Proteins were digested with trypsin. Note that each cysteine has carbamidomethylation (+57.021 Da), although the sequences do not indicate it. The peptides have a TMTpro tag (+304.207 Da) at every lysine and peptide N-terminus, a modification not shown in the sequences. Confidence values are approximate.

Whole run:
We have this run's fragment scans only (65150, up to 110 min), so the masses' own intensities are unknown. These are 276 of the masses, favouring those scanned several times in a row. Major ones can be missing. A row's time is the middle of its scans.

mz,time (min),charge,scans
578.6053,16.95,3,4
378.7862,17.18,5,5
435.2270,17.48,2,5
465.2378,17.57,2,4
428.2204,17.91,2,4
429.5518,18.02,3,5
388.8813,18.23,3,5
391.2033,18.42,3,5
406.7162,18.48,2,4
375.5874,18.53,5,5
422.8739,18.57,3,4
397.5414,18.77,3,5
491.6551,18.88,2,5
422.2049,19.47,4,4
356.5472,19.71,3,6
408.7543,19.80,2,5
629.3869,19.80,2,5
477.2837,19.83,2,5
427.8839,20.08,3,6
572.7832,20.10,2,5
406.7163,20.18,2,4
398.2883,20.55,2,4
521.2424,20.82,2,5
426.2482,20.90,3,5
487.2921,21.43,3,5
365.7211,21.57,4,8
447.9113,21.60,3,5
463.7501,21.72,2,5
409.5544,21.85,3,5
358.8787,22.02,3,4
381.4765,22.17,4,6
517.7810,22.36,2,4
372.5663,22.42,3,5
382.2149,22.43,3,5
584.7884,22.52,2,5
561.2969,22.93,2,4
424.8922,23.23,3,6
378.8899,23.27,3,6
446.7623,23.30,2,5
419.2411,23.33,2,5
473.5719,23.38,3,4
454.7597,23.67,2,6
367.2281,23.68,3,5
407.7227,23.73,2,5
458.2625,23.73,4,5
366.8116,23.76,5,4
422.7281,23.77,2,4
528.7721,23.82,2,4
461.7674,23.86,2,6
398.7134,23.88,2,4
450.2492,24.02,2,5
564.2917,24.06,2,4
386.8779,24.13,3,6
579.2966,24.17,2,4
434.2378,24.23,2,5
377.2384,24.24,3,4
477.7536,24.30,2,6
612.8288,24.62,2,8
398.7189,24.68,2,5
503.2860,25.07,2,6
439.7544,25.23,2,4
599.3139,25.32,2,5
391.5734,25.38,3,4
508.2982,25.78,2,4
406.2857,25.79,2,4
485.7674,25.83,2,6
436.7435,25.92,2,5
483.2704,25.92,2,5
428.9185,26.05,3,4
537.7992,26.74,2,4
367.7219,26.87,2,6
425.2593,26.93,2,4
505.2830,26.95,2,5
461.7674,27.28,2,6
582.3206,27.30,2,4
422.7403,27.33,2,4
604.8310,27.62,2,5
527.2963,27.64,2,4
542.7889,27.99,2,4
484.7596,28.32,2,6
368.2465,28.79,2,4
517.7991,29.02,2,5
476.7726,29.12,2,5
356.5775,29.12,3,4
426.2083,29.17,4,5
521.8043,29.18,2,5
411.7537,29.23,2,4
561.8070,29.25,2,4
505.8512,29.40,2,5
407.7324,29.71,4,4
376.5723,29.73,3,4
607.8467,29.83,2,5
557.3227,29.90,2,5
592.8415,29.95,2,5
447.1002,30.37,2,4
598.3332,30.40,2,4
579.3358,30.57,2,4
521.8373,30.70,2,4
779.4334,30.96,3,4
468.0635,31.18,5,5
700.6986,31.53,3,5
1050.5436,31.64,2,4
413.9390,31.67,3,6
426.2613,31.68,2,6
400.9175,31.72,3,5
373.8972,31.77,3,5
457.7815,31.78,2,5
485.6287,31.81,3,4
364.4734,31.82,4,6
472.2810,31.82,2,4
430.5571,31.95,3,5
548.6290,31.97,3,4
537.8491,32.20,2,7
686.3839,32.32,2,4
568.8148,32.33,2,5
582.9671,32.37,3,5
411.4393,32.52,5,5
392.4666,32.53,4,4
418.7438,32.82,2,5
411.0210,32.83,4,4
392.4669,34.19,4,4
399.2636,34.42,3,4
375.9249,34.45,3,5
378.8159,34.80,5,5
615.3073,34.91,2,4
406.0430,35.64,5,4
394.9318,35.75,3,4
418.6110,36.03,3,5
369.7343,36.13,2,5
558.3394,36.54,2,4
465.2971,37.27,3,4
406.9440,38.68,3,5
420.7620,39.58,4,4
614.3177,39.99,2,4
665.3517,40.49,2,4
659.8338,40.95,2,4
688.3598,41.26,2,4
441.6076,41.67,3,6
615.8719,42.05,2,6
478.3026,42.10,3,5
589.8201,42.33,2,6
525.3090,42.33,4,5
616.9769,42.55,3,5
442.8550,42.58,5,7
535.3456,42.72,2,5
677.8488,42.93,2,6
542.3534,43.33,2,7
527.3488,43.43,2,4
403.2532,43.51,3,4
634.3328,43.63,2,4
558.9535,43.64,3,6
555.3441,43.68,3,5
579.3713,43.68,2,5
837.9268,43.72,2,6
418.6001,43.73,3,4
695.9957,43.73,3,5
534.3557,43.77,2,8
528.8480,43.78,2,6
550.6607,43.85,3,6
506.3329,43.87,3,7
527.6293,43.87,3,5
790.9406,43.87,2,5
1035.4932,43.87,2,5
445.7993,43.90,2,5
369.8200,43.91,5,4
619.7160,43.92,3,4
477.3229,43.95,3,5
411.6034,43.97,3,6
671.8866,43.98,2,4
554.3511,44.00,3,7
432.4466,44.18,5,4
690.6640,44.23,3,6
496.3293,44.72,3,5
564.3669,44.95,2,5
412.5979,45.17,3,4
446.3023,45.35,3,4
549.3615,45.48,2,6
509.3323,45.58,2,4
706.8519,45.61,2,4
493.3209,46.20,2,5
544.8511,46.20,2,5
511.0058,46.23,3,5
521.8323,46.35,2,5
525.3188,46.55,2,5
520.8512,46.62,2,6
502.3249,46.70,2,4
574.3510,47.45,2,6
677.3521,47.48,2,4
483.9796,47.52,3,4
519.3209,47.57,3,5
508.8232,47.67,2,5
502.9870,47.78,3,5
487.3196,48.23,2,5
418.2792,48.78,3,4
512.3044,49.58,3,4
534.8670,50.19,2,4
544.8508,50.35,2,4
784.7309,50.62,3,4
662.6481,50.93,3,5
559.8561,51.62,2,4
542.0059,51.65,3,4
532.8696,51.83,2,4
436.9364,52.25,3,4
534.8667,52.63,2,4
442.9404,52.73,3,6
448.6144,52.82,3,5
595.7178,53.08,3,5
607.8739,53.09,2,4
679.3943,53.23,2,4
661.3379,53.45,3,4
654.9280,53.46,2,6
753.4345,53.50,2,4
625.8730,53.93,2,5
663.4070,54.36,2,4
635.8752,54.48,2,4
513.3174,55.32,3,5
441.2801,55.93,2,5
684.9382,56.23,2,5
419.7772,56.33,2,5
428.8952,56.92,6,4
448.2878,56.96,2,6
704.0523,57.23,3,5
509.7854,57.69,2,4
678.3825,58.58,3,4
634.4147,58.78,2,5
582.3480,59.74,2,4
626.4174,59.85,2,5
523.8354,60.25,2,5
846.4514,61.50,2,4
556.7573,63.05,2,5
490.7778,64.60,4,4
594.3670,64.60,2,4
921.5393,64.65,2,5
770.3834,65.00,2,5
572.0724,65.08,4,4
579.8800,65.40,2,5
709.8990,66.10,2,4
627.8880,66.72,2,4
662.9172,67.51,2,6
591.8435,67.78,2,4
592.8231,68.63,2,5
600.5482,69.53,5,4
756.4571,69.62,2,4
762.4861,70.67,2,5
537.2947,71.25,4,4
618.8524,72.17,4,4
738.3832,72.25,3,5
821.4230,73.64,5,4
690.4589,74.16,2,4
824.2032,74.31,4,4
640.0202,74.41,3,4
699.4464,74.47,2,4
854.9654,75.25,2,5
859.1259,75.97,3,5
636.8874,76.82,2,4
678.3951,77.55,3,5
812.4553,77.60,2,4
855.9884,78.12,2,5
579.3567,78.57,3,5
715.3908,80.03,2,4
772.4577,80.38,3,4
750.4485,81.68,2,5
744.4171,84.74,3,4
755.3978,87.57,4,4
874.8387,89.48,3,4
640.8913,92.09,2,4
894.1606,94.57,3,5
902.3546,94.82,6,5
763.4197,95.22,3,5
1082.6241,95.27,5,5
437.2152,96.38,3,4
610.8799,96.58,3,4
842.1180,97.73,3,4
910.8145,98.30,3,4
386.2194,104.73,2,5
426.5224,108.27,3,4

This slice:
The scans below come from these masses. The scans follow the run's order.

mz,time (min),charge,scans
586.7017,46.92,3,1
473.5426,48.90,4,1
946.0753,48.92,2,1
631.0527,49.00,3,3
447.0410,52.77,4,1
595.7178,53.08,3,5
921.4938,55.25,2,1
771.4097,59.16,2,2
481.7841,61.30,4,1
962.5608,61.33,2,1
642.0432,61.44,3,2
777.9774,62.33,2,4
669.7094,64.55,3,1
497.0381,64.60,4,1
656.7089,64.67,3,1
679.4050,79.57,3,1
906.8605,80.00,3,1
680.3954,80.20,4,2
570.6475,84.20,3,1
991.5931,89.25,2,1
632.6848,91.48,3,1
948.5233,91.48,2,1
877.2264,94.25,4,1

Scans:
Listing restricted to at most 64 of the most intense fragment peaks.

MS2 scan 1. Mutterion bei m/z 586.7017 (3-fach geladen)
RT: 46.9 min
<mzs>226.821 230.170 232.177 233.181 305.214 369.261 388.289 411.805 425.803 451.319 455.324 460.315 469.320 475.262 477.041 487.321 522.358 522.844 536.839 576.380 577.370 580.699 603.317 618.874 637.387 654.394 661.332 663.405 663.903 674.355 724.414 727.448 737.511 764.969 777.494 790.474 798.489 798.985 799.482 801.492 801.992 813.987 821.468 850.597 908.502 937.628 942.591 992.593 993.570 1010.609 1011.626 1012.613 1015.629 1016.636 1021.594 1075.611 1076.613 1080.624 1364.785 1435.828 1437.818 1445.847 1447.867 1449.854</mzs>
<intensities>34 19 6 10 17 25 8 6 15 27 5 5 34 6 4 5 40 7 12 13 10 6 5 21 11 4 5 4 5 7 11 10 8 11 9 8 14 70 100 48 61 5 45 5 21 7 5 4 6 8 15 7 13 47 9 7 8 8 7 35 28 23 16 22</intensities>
What each peak is:
y1 +K: 451.319
y2 +A: 522.358
y3 +D: 637.387
y4 +S: 724.414
y5 +P: 821.468
y6 +S: 908.502
y7 +L: 1021.594
b1 +K: 737.511
b1²⁺: 369.261
b2 +L: 850.597
b2²⁺: 425.803
b3 +S: 937.628
b3²⁺: 469.320
b6²⁺ +PSD: 618.874
b7²⁺ +A: 654.394
b3-H2O²⁺: 460.315
prec-H2O³⁺: 580.699
whole tag: 305.214
Proposed sequence: KLSPSDAK
ID confidence: firm

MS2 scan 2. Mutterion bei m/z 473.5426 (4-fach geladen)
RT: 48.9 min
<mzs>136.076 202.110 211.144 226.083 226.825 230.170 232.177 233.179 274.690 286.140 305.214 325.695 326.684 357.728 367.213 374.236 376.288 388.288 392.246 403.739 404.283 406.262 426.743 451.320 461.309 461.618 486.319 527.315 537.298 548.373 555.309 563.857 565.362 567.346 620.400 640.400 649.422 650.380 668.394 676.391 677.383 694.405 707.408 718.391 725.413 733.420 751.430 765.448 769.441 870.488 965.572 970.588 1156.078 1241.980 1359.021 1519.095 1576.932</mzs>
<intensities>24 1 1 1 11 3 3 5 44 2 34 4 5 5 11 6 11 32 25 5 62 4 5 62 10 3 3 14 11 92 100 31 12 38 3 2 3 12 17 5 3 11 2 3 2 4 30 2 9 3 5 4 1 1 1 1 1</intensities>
What each peak is:
y1 +K: 451.320
y2 +N: 565.362
y3 +E: 694.405
y4²⁺ +K: 563.857
y5²⁺ +I: 620.400
b1 +S: 392.246
b2 +Y: 555.309
b4 +PI: 765.448
y3-H2O: 676.391
y3-NH3: 677.383
b2-H2O: 537.298
a2: 527.315
immonium Y: 136.076
whole tag: 305.214
Proposed sequence: SYPIKENK
ID confidence: firm
Probable second peptide in the scan: VYTTTPK (3+, m/z 473.29): y2 548.373, b2 567.346, y3 649.422, b3 668.394, b4 769.441, b5 870.488

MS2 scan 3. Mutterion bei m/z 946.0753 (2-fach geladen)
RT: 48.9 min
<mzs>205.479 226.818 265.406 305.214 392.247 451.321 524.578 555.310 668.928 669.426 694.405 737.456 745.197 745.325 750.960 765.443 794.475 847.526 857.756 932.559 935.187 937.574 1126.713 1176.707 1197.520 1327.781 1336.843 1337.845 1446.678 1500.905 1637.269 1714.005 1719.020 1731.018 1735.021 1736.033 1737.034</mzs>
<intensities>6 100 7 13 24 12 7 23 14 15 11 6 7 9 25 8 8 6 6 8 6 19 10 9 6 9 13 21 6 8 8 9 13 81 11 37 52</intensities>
The same neutral mass as scan 2, at another charge and at about the same time. Recurring here: scan 2's b1, b2, b4, y1 and y3.
What each peak is:
y1 +K: 451.321
y3 +EN: 694.405
y4 +K: 1126.713
y6 +PI: 1336.843
y6²⁺: 668.928
b1 +S: 392.247
b2 +Y: 555.310
b4 +PI: 765.443
a4: 737.456
prec-NH3²⁺: 937.574
whole tag: 305.214
y6²⁺ M+1: 669.426
y6 M+1: 1337.845
Proposed sequence: SYPIKENK
ID confidence: firm

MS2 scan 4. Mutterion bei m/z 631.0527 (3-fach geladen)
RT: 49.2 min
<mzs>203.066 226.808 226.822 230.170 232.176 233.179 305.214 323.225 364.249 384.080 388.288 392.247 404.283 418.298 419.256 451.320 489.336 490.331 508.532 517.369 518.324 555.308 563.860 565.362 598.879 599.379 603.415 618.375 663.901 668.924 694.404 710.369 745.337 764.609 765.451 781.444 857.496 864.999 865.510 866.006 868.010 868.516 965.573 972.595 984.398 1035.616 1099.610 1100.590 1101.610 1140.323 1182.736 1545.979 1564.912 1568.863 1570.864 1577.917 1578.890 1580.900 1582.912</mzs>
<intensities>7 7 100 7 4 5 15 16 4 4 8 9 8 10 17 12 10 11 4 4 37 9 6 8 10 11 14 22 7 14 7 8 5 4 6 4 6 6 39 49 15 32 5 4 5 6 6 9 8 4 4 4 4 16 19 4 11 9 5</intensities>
Same neutral mass as scan 3, in a different charge state and at about the same time. The peaks in common include that scan's b1, b2, b4, y1, y3 and y6²⁺.
What each peak is:
y1 +K: 451.320
y2 +N: 565.362
y3 +E: 694.404
y4²⁺ +K: 563.860
y6²⁺ +PI: 668.924
b1 +S: 392.247
b2 +Y: 555.308
b4 +PI: 765.451
b5²⁺ +K: 599.379
b6²⁺ +E: 663.901
a1: 364.249
whole tag: 305.214
Proposed sequence: SYPIKENK
ID confidence: good

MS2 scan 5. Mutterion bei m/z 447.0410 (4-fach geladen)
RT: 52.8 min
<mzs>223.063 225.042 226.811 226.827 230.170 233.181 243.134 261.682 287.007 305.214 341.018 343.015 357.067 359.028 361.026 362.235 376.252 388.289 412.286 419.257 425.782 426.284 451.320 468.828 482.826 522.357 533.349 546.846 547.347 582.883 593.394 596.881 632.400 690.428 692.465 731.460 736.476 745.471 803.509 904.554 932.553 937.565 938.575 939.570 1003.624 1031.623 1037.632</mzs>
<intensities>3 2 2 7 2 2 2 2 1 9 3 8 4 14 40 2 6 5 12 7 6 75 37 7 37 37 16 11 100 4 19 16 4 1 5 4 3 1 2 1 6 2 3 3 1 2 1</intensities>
What each peak is:
y1 +K: 451.320
y2 +A: 522.357
y2²⁺: 261.682
y3 +A: 593.394
y4 +V: 692.465
b1 +N: 419.257
b2²⁺ +K: 426.284
b3²⁺ +L: 482.826
b4²⁺ +E: 547.347
b5²⁺ +V: 596.881
b6²⁺ +A: 632.400
int(LE): 243.134
whole tag: 305.214
Proposed sequence: NKLEVAAK
ID confidence: firm

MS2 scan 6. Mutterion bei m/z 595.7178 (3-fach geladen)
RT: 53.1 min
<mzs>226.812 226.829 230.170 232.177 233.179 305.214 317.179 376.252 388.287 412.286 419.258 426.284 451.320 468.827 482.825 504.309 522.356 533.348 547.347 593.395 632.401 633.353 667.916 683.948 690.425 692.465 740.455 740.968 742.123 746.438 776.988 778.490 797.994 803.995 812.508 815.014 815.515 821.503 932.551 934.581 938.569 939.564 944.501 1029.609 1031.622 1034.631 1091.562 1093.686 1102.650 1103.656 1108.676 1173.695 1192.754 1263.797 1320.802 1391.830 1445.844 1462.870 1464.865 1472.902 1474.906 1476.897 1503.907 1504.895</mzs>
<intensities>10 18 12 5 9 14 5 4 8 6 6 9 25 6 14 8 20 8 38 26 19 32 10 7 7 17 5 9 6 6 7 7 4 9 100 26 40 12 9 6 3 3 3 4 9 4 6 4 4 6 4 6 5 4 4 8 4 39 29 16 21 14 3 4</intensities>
Same neutral mass as scan 5, in a different charge state and at about the same time. Shared peaks include scan 5's b2²⁺, b3²⁺, b4²⁺, b6²⁺, y1, y2, y3 and y4.
What each peak is:
y1 +K: 451.320
y2 +A: 522.356
y3 +A: 593.395
y4 +V: 692.465
y5 +E: 821.503
y6 +L: 934.581
y7²⁺ +K: 683.948
b1 +N: 419.258
b2²⁺ +K: 426.284
b3²⁺ +L: 482.825
b4 +E: 1093.686
b4²⁺: 547.347
b5 +V: 1192.754
b6 +A: 1263.797
b6²⁺: 632.401
b7²⁺ +A: 667.916
whole tag: 305.214
Proposed sequence: NKLEVAAK
ID confidence: firm

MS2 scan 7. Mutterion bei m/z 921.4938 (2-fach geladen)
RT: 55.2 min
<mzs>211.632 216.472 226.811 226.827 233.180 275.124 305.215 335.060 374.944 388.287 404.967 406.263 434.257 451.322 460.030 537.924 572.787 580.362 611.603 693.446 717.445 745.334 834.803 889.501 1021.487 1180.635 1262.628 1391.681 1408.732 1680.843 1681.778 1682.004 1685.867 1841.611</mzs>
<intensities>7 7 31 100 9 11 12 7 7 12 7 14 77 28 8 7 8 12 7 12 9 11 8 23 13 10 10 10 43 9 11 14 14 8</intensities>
What each peak is:
y1 +K: 451.322
y2 +E: 580.362
y3 +L: 693.446
y7: 1180.635
y9 +PM: 1408.732
b1 +E: 434.257
b6: 1021.487
b8 +QL: 1262.628
b9 +E: 1391.681
a1: 406.263
whole tag: 305.215
Proposed sequence: EPMTEEQLEK
ID confidence: firm

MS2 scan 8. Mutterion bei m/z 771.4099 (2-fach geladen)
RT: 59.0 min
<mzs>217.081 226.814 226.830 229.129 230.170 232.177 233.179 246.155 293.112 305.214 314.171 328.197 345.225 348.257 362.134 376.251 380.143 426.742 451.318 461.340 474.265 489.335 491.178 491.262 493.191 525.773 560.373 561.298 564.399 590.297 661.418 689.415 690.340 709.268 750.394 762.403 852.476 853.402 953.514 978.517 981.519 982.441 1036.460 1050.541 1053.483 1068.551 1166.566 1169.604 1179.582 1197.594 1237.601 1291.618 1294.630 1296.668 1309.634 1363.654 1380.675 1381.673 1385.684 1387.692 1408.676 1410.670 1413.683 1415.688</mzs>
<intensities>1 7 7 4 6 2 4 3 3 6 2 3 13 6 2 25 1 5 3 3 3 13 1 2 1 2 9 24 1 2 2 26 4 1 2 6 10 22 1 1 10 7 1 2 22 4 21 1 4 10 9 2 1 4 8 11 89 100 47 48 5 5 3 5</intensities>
What each peak is:
y2 +AR: 246.155
y3 +V: 345.225
y4 +E: 474.265
y5 +S: 561.298
y6 +E: 690.340
y7 +Y: 853.402
y8 +E: 982.441
y9 +A: 1053.483
y10 +I: 1166.566
b1 +A: 376.251
b2 +I: 489.335
b3 +A: 560.373
b4 +E: 689.415
b5 +Y: 852.476
b6 +E: 981.519
b7 +S: 1068.551
b8 +E: 1197.594
b9 +V: 1296.668
y2-NH3: 229.129
y3-NH3: 328.197
y9-NH3: 1036.460
b7-H2O: 1050.541
b8-H2O: 1179.582
a1: 348.257
a2: 461.340
a4: 661.418
a8: 1169.604
prec-H2O²⁺: 762.403
int(IAE): 314.171
int(YES-H2O): 362.134
int(YES): 380.143
int(AEYE): 493.191
whole tag: 305.214
Proposed sequence: AIAEYESEVAR
ID confidence: firm

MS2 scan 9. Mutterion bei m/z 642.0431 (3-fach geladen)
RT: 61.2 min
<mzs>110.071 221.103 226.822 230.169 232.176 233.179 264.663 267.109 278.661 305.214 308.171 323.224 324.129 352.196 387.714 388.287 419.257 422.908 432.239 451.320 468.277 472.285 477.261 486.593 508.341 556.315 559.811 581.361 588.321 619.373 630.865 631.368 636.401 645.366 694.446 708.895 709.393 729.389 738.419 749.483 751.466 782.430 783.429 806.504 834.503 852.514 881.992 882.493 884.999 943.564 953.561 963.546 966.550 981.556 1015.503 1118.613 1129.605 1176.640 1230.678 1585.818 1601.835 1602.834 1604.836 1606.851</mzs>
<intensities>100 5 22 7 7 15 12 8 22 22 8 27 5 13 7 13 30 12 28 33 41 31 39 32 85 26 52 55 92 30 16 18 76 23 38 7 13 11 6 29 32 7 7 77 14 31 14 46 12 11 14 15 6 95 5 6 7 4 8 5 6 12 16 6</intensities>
What each peak is:
y1 +K: 451.320
y2 +G: 508.341
y3 +Q: 636.401
y4 +I: 749.483
y5 +G: 806.504
y6 +H: 943.564
y6²⁺: 472.285
y9 +GTE: 1230.678
b1 +Y: 468.277
b2 +L: 581.361
b3 +L: 694.446
b4 +G: 751.466
b5 +T: 852.514
b6 +E: 981.556
b7 +H: 1118.613
b7²⁺: 559.811
b8²⁺ +G: 588.321
b10²⁺ +IQ: 708.895
y3-NH3: 619.373
b5-H2O: 834.503
b6-H2O: 963.546
a6: 953.561
int(EH): 267.109
int(HGI): 308.171
int(EHG): 324.129
immonium H: 110.071
whole tag: 305.214
Proposed sequence: YLLGTEHGIQGK
ID confidence: firm

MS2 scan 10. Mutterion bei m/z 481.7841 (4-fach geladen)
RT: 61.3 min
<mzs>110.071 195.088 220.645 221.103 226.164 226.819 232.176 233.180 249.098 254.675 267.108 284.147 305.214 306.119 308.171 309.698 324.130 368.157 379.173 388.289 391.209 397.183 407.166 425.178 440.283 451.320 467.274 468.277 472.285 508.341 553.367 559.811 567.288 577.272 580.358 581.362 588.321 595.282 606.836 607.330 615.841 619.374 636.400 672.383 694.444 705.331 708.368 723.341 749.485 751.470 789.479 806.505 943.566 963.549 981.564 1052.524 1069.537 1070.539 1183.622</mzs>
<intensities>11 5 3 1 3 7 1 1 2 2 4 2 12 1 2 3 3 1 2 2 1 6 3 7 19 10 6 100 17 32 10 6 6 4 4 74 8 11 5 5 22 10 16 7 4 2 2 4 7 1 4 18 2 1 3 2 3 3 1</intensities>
Same neutral mass as scan 9, in a different charge state and at about the same time. The peaks in common include scan 9's b8²⁺, y1, y2, y3, y4, y5, y6 and y6²⁺.
What each peak is:
y1 +K: 451.320
y1²⁺: 226.164
y2 +G: 508.341
y2²⁺: 254.675
y3 +Q: 636.400
y4 +I: 749.485
y5 +G: 806.505
y6 +H: 943.566
y6²⁺: 472.285
y9²⁺ +GTE: 615.841
y10²⁺ +L: 672.383
b1 +Y: 468.277
b2 +L: 581.362
b3 +L: 694.444
b4 +G: 751.470
b6 +TE: 981.564
b7²⁺ +H: 559.811
b8²⁺ +G: 588.321
y3-NH3: 619.374
y5-NH3: 789.479
y9-H2O²⁺: 606.836
y9-NH3²⁺: 607.330
b6-H2O: 963.549
a1: 440.283
a2: 553.367
int(HG): 195.088
int(EH-H2O): 249.098
int(EH): 267.108
int(EHG-H2O): 306.119
int(HGI): 308.171
int(EHG): 324.130
int(TEH): 368.157
int(GTEH): 425.178
immonium H: 110.071
whole tag: 305.214
Proposed sequence: YLLGTEHGIQGK
ID confidence: firm

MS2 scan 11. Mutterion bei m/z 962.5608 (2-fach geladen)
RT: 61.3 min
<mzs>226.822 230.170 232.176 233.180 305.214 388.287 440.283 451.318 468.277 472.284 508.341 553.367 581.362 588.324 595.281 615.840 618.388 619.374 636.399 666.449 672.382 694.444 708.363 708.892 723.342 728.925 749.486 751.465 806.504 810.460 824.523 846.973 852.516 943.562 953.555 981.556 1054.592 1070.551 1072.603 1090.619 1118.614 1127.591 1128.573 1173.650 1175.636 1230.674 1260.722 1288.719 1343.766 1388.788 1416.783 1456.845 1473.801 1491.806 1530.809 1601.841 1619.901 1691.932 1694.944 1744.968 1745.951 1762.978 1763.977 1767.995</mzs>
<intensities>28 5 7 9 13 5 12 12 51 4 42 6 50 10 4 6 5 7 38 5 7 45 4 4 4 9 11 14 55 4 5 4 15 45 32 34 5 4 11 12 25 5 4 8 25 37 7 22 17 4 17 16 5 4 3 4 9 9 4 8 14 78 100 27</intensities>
The same neutral mass as scan 10, in a different charge state and at about the same time. The peaks in common include scan 10's y2, y3, y4, y5, y6, y6²⁺, y9²⁺ and y10²⁺.
What each peak is:
y1 +K: 451.318
y2 +G: 508.341
y3 +Q: 636.399
y4 +I: 749.486
y5 +G: 806.504
y6 +H: 943.562
y6²⁺: 472.284
y7 +E: 1072.603
y8 +T: 1173.650
y9 +G: 1230.674
y9²⁺: 615.840
y10 +L: 1343.766
y10²⁺: 672.382
y11 +L: 1456.845
y11²⁺: 728.925
b1 +Y: 468.277
b2 +L: 581.362
b3 +L: 694.444
b4 +G: 751.465
b5 +T: 852.516
b6 +E: 981.556
b7 +H: 1118.614
b8 +G: 1175.636
b8²⁺: 588.324
b9 +I: 1288.719
b10 +Q: 1416.783
b10²⁺: 708.892
b11 +G: 1473.801
y3-H2O: 618.388
y3-NH3: 619.374
y7-H2O: 1054.592
a1: 440.283
a2: 553.367
a3: 666.449
a5: 824.523
a7: 1090.619
a9: 1260.722
a10: 1388.788
prec-H2O²⁺: 953.555
whole tag: 305.214
Proposed sequence: YLLGTEHGIQGK
ID confidence: firm

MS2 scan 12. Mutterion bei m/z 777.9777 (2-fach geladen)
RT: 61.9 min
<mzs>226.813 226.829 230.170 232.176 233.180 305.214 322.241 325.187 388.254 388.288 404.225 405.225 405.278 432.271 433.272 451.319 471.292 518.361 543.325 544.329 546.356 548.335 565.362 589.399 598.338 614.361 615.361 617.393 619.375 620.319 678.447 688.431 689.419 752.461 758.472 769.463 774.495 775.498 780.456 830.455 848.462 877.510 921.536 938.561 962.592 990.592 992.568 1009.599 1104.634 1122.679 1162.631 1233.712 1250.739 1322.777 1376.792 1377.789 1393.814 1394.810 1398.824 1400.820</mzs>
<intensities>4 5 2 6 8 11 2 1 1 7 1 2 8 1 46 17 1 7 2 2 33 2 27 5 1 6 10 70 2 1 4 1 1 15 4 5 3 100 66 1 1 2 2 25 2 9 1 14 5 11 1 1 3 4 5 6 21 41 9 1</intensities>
What each peak is:
y1 +K: 451.319
y2 +N: 565.362
y3 +I: 678.447
y4 +P: 775.498
y4²⁺: 388.254
y5 +Y: 938.561
y6 +A: 1009.599
y7 +L: 1122.679
b1 +Q: 433.272
b2 +L: 546.356
b3 +A: 617.393
b4 +Y: 780.456
b5 +P: 877.510
b6 +I: 990.592
b7 +N: 1104.634
y2-NH3: 548.335
y4-NH3: 758.472
y5-NH3: 921.536
y6-NH3: 992.568
a1: 405.278
a2: 518.361
a3: 589.399
a4: 752.461
a6: 962.592
prec-NH3²⁺: 769.463
int(PIN): 325.187
whole tag: 305.214
Proposed sequence: QLAYPINK
ID confidence: firm

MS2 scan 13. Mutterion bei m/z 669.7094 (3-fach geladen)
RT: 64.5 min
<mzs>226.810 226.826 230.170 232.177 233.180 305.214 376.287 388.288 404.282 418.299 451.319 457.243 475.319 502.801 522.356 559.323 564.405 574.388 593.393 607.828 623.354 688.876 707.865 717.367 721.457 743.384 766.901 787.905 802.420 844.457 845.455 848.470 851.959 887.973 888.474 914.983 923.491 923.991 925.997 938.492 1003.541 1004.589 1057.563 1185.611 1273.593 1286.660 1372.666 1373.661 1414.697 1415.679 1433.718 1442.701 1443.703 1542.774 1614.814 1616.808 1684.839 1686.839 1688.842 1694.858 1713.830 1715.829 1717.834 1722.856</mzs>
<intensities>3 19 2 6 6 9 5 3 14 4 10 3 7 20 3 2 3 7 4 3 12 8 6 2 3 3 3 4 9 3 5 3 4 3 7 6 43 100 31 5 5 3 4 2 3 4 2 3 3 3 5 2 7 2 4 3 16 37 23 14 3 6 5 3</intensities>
What each peak is:
y1 +K: 451.319
y2 +A: 522.356
y3 +A: 593.393
y8: 1057.563
y9 +Q: 1185.611
y10 +T: 1286.660
y11 +F: 1433.718
y11²⁺: 717.367
y12²⁺ +V: 766.901
y13²⁺ +A: 802.420
b1 +V: 404.282
b2 +A: 475.319
b3 +V: 574.388
b4 +F: 721.457
a1: 376.287
whole tag: 305.214
Proposed sequence: VAVFTQGANAEAAK with a sodium ion in place of a proton (+21.982 Da); the site is not settled
ID confidence: tentative

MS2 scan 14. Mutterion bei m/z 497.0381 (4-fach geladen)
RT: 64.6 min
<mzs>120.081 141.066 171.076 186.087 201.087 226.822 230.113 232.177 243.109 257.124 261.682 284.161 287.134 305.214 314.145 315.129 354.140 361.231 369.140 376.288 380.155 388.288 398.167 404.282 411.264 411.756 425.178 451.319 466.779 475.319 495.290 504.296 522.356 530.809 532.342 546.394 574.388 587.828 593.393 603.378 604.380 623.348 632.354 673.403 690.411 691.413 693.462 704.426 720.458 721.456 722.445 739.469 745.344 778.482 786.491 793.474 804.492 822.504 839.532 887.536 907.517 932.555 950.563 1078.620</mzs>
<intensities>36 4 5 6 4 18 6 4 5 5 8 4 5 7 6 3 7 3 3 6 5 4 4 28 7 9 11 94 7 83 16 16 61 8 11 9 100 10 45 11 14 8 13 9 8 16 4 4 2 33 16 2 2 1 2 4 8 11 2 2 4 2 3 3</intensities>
What each peak is:
y1 +K: 451.319
y2 +A: 522.356
y2²⁺: 261.682
y3 +A: 593.393
y5 +AE: 793.474
y6 +N: 907.517
b1 +V: 404.282
b2 +A: 475.319
b3 +V: 574.388
b4 +F: 721.456
b5 +T: 822.504
b6 +Q: 950.563
b8 +GA: 1078.620
y4-H2O: 704.426
b5-H2O: 804.492
b6-H2O: 932.555
a1: 376.288
a3: 546.394
a4: 693.462
int(QG): 186.087
int(AE): 201.087
int(TQ): 230.113
int(GAN): 243.109
int(QGA): 257.124
int(TQG): 287.134
int(GANA): 314.145
int(NAE): 315.129
immonium F: 120.081
whole tag: 305.214
Proposed sequence: VAVFTQGANAEAAK
ID confidence: firm

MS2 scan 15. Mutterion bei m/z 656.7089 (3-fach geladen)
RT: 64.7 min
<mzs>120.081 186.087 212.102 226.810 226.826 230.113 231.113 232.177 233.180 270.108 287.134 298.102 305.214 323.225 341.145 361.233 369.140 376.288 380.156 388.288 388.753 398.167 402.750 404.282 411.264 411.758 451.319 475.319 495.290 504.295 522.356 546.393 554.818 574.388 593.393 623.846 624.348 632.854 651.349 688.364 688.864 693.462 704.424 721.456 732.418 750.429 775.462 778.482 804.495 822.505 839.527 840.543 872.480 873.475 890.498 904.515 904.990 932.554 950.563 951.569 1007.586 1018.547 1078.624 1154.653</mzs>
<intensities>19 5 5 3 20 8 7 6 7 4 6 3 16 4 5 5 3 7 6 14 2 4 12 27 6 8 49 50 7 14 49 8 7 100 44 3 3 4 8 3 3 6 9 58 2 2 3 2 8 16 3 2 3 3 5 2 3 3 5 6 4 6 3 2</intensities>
Compared with scan 14, the neutral mass is about 17.02 Da lighter. The peaks in common include scan 14's b3, b4, b5, b6, b8, y1, y2 and y3.
What each peak is:
y1 +K: 451.319
y2 +A: 522.356
y3 +A: 593.393
y8: 1018.547
b1 +V: 404.282
b2 +A: 475.319
b3 +V: 574.388
b4 +F: 721.456
b5 +T: 822.505
b6 +Q: 950.563
b7 +G: 1007.586
b8 +A: 1078.624
y4-H2O: 704.424
y5-H2O: 775.462
y6-H2O: 872.480
y11-H2O²⁺: 688.864
b5-H2O: 804.495
b6-H2O: 932.554
a1: 376.288
a3: 546.393
a4: 693.462
int(QG): 186.087
int(TQ-H2O): 212.102
int(TQ): 230.113
int(TQG): 287.134
int(N(-nh3)AE): 298.102
int(AN(-nh3)AE): 369.140
immonium F: 120.081
whole tag: 305.214
b6 M+1: 951.569
Proposed sequence: VAVFTQGAN(-nh3)AEAAK
ID confidence: fair

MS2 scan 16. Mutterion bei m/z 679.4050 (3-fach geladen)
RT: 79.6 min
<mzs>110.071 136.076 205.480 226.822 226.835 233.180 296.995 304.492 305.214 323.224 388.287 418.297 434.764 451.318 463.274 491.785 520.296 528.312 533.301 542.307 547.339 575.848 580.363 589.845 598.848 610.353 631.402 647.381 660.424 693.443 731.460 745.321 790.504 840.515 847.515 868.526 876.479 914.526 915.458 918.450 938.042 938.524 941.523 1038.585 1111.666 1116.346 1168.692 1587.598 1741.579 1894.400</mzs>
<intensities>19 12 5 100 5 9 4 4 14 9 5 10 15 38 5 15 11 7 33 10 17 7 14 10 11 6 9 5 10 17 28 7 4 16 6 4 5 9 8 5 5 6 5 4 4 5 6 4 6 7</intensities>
What each peak is:
y1 +K: 451.318
y2 +E: 580.363
y3 +L: 693.443
y4 +F: 840.515
y7 +GTL: 1111.666
y8 +G: 1168.692
b1 +L: 418.297
b2 +E: 547.339
b3 +L: 660.424
b4 +A: 731.460
b5 +H: 868.526
b5²⁺: 434.764
b6²⁺ +G: 463.274
b7²⁺ +G: 491.785
b8²⁺ +T: 542.307
b9²⁺ +L: 598.848
y8-H2O²⁺: 575.848
b8-H2O²⁺: 533.301
b9-H2O²⁺: 589.845
immonium H: 110.071
whole tag: 305.214
Proposed sequence: LELAHGGTLFLEK
ID confidence: firm

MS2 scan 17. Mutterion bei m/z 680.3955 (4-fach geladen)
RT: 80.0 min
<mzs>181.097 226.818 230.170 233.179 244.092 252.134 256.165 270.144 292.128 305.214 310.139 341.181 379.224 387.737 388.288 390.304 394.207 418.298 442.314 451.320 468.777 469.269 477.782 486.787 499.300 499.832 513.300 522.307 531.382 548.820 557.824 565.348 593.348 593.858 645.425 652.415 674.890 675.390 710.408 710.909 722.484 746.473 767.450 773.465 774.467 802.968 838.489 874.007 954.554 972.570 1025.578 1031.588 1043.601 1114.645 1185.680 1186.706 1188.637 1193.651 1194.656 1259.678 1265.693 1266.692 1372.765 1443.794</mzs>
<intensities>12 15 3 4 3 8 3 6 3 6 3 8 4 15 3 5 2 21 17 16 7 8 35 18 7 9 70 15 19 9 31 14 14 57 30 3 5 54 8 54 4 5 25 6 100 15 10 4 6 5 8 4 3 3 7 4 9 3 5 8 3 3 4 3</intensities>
What each peak is:
y1 +K: 451.320
y2²⁺ +K: 442.314
y3²⁺ +D: 499.832
y4²⁺ +M: 565.348
y5 +G: 1186.706
y5²⁺: 593.858
y6²⁺ +Y: 675.390
y7²⁺ +A: 710.909
y8²⁺ +L: 767.450
y9²⁺ +A: 802.968
y10²⁺ +A: 838.489
y11²⁺ +A: 874.007
b1 +I: 418.298
b2 +I: 531.382
b3 +N: 645.425
b4 +E: 774.467
b6 +PT: 972.570
b7 +A: 1043.601
b8 +A: 1114.645
b9 +A: 1185.680
b6-H2O: 954.554
a1: 390.304
a4: 746.473
int(NE): 244.092
int(PTA-H2O): 252.134
int(AAL): 256.165
int(PTA): 270.144
int(AYG): 292.128
int(PTAA): 341.181
whole tag: 305.214
Proposed sequence: IINEPTAAALAYGMDKK
ID confidence: firm

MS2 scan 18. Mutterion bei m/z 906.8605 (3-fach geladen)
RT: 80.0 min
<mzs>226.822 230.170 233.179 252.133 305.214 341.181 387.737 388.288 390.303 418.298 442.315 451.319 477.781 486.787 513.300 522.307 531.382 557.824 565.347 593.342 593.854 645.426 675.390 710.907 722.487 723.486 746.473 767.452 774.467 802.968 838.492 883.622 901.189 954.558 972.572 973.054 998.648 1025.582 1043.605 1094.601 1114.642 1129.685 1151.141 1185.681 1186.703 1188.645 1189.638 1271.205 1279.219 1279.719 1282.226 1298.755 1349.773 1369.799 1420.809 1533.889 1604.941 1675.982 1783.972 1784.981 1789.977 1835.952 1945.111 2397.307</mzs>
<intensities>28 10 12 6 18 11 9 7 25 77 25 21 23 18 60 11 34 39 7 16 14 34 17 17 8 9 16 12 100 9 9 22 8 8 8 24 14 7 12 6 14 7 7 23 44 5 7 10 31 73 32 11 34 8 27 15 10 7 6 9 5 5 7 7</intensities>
Same neutral mass as scan 17, at another charge and at about the same time. The peaks in common include scan 17's y4²⁺, y5, y5²⁺, y6²⁺, y7²⁺, y8²⁺, y9²⁺ and y10²⁺.
What each peak is:
y1 +K: 451.319
y2 +K: 883.622
y2²⁺: 442.315
y3 +D: 998.648
y4 +M: 1129.685
y4²⁺: 565.347
y5 +G: 1186.703
y5²⁺: 593.854
y6 +Y: 1349.773
y6²⁺: 675.390
y7 +A: 1420.809
y7²⁺: 710.907
y8 +L: 1533.889
y8²⁺: 767.452
y9 +A: 1604.941
y9²⁺: 802.968
y10 +A: 1675.982
y10²⁺: 838.492
y13 +PTA: 1945.111
y13²⁺: 973.054
y15²⁺ +NE: 1094.601
y16²⁺ +I: 1151.141
b1 +I: 418.298
b2 +I: 531.382
b3 +N: 645.426
b4 +E: 774.467
b6 +PT: 972.572
b7 +A: 1043.605
b8 +A: 1114.642
b9 +A: 1185.681
b10 +L: 1298.755
b11 +A: 1369.799
b15: 1835.952
b6-H2O: 954.558
a1: 390.303
a4: 746.473
prec-NH3³⁺: 901.189
int(PTAA): 341.181
whole tag: 305.214
Proposed sequence: IINEPTAAALAYGMDKK
ID confidence: firm

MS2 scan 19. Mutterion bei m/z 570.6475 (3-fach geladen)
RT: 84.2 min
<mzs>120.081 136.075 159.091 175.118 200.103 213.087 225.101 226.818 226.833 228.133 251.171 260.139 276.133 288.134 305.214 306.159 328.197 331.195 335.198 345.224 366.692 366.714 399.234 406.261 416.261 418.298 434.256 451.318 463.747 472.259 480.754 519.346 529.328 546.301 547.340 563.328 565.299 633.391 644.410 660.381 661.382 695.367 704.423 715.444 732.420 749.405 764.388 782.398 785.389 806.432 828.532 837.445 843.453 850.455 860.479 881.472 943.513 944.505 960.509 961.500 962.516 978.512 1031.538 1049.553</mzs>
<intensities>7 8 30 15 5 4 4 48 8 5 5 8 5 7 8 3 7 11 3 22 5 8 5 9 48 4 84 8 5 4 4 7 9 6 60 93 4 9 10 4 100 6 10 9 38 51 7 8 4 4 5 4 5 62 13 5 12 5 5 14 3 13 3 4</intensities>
What each peak is:
y1 +R: 175.118
y3 +GL: 345.224
y4 +A: 416.261
y5 +F: 563.328
y6 +W: 749.405
y7 +T: 850.455
y8 +Q: 978.512
y9 +A: 1049.553
b1 +E: 434.256
b2 +L: 547.340
b3 +N: 661.382
b4 +A: 732.420
b5 +Q: 860.479
y3-NH3: 328.197
y4-NH3: 399.234
y5-NH3: 546.301
y6-NH3²⁺: 366.692
y8-H2O: 960.509
y8-H2O²⁺: 480.754
y9-H2O: 1031.538
b2-H2O: 529.328
b5-NH3: 843.453
b6-H2O: 943.513
b6-NH3: 944.505
a1: 406.261
a2: 519.346
a3: 633.391
a4: 704.423
int(AQ): 200.103
int(LN): 228.133
int(TW-CO): 260.139
int(FAG): 276.133
int(TW): 288.134
immonium F: 120.081
immonium W: 159.091
whole tag: 305.214
Proposed sequence: ELNAQTWFAGLR
ID confidence: firm

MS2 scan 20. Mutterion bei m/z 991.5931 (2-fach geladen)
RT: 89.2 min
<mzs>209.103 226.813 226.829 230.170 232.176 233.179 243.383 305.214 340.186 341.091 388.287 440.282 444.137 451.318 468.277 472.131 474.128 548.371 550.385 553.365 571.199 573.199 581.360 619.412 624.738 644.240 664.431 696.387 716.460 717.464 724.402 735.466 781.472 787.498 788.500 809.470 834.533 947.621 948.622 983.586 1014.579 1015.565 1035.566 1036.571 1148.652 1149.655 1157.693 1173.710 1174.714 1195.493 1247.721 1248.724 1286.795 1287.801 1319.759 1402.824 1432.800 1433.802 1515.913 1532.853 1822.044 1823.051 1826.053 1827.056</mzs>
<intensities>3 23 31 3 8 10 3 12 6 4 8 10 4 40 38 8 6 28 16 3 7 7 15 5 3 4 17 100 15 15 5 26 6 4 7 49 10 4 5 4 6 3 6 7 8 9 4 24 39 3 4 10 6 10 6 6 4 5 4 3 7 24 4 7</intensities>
What each peak is:
y1 +K: 451.318
y2 +V: 550.385
y3 +N: 664.431
y4 +A: 735.466
y5 +V: 834.533
y6 +L: 947.621
y8 +PE: 1173.710
y9 +I: 1286.795
b1 +Y: 468.277
b2 +I: 581.360
b3 +D: 696.387
b4 +I: 809.470
b6 +PE: 1035.566
b7 +L: 1148.652
b8 +V: 1247.721
b10 +AN: 1432.800
a1: 440.282
a2: 553.365
a4: 781.472
int(IPE): 340.186
whole tag: 305.214
b6 M+1: 1036.571
b7 M+1: 1149.655
b10 M+1: 1433.802
Proposed sequence: YIDIPELVANVK
ID confidence: firm

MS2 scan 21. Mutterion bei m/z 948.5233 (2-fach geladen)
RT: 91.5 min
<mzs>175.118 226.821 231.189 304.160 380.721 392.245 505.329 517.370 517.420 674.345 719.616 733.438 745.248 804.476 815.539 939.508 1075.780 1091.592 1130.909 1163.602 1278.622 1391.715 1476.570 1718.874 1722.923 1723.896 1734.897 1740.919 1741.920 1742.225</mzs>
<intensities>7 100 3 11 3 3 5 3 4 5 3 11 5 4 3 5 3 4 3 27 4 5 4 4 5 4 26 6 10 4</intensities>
What each peak is:
y1 +R: 175.118
y2 +E: 304.160
y6: 674.345
y11: 1163.602
y12 +D: 1278.622
y13 +L: 1391.715
b1 +S: 392.245
b2 +L: 505.329
b4 +LD: 733.438
b5 +A: 804.476
b8-H2O: 1091.592
prec-H2O²⁺: 939.508
Proposed sequence: SLLDAASFIGAIEER
ID confidence: firm

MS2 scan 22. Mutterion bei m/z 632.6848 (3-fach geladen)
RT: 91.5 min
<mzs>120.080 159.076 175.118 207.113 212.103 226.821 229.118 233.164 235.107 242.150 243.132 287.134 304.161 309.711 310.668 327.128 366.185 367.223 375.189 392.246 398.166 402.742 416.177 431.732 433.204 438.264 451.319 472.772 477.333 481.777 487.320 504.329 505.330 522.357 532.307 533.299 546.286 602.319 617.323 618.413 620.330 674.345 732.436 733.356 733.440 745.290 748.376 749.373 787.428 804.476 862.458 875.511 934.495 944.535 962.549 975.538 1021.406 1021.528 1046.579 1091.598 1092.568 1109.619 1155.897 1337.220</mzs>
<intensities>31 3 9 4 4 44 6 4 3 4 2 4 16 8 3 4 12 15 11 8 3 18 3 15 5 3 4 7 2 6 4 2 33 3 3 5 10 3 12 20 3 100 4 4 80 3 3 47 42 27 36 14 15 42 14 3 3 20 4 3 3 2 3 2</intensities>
Same neutral mass as scan 21, at another charge and at about the same time. The peaks in common include scan 21's b1, b2, b4, b5, y1, y2 and y6.
What each peak is:
y1 +R: 175.118
y2 +E: 304.161
y3 +E: 433.204
y4 +I: 546.286
y5 +A: 617.323
y6 +G: 674.345
y7 +I: 787.428
y8 +F: 934.495
y9 +S: 1021.528
y10 +A: 1092.568
b1 +S: 392.246
b2 +L: 505.330
b3 +L: 618.413
b4 +D: 733.440
b5 +A: 804.476
b6 +A: 875.511
b7 +S: 962.549
b8 +F: 1109.619
y2-NH3: 287.134
y3-NH3: 416.177
b2-H2O: 487.320
b7-H2O: 944.535
b8-H2O: 1091.598
a2: 477.333
int(AS): 159.076
int(SF-CO): 207.113
int(LD): 229.118
int(SF): 235.107
int(IGA): 242.150
int(IE): 243.132
immonium F: 120.080
Proposed sequence: SLLDAASFIGAIEER
ID confidence: firm

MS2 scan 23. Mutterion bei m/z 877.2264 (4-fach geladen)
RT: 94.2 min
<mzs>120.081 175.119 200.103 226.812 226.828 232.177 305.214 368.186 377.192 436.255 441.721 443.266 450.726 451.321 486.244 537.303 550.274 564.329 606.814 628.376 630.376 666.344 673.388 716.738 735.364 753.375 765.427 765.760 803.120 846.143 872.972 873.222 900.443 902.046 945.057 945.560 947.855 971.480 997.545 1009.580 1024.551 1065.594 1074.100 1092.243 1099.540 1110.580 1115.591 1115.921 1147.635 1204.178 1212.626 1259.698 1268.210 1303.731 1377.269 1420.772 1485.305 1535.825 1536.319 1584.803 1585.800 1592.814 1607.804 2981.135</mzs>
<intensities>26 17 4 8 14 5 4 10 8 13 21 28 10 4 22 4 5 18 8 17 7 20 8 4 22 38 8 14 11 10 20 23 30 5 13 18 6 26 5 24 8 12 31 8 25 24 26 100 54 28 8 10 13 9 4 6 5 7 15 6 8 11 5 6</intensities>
What each peak is:
y1 +R: 175.119
y6: 628.376
y8²⁺ +TR: 443.266
y10²⁺ +IE: 564.329
y14²⁺: 945.057
y14³⁺: 630.376
y15²⁺ +E: 1009.580
y15³⁺: 673.388
y16²⁺ +E: 1074.100
y17²⁺ +F: 1147.635
y17³⁺: 765.427
y18²⁺ +L: 1204.178
y18³⁺: 803.120
y19²⁺ +Q: 1268.210
y20²⁺ +A: 1303.731
y21²⁺ +F: 1377.269
y22²⁺ +S: 1420.772
y23²⁺ +E: 1485.305
y24²⁺ +T: 1535.825
b1 +M: 436.255
b2 +T: 537.303
b3 +E: 666.344
b4 +S: 753.375
b5 +F: 900.443
b6 +A: 971.480
b7 +Q: 1099.540
b8 +L: 1212.626
y9-NH3: 997.545
y16-NH3²⁺: 1065.594
y19-NH3²⁺: 1259.698
b4-H2O: 735.364
prec-NH3⁴⁺: 872.972
int(AQ): 200.103
immonium F: 120.081
whole tag: 305.214
y17³⁺ M+1: 765.760
prec-NH3⁴⁺ M+1: 873.222
y14²⁺ M+1: 945.560
y24²⁺ M+1: 1536.319
Proposed sequence: MTESFAQLFEESLKEIETRPGSIVR
ID confidence: firm

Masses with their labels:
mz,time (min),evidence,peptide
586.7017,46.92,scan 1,KLSPSDAK
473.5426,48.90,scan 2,SYPIKENK
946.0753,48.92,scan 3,SYPIKENK
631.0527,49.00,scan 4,SYPIKENK
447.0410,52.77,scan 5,NKLEVAAK
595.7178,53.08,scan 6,NKLEVAAK
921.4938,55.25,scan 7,EPMTEEQLEK
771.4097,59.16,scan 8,AIAEYESEVAR
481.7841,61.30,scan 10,YLLGTEHGIQGK
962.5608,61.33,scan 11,YLLGTEHGIQGK
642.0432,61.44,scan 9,YLLGTEHGIQGK
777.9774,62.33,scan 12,QLAYPINK
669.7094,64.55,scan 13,VAVFTQGANAEAAK with a sodium ion in place of a proton (+21.982 Da); the site is not settled (only a guess)
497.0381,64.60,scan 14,VAVFTQGANAEAAK
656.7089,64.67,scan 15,VAVFTQGAN(-nh3)AEAAK (uncertain)
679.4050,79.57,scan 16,LELAHGGTLFLEK
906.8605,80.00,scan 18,IINEPTAAALAYGMDKK
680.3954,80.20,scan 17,IINEPTAAALAYGMDKK
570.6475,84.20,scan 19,ELNAQTWFAGLR
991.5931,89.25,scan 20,YIDIPELVANVK
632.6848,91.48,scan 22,SLLDAASFIGAIEER
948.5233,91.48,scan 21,SLLDAASFIGAIEER
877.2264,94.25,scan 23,MTESFAQLFEESLKEIETRPGSIVR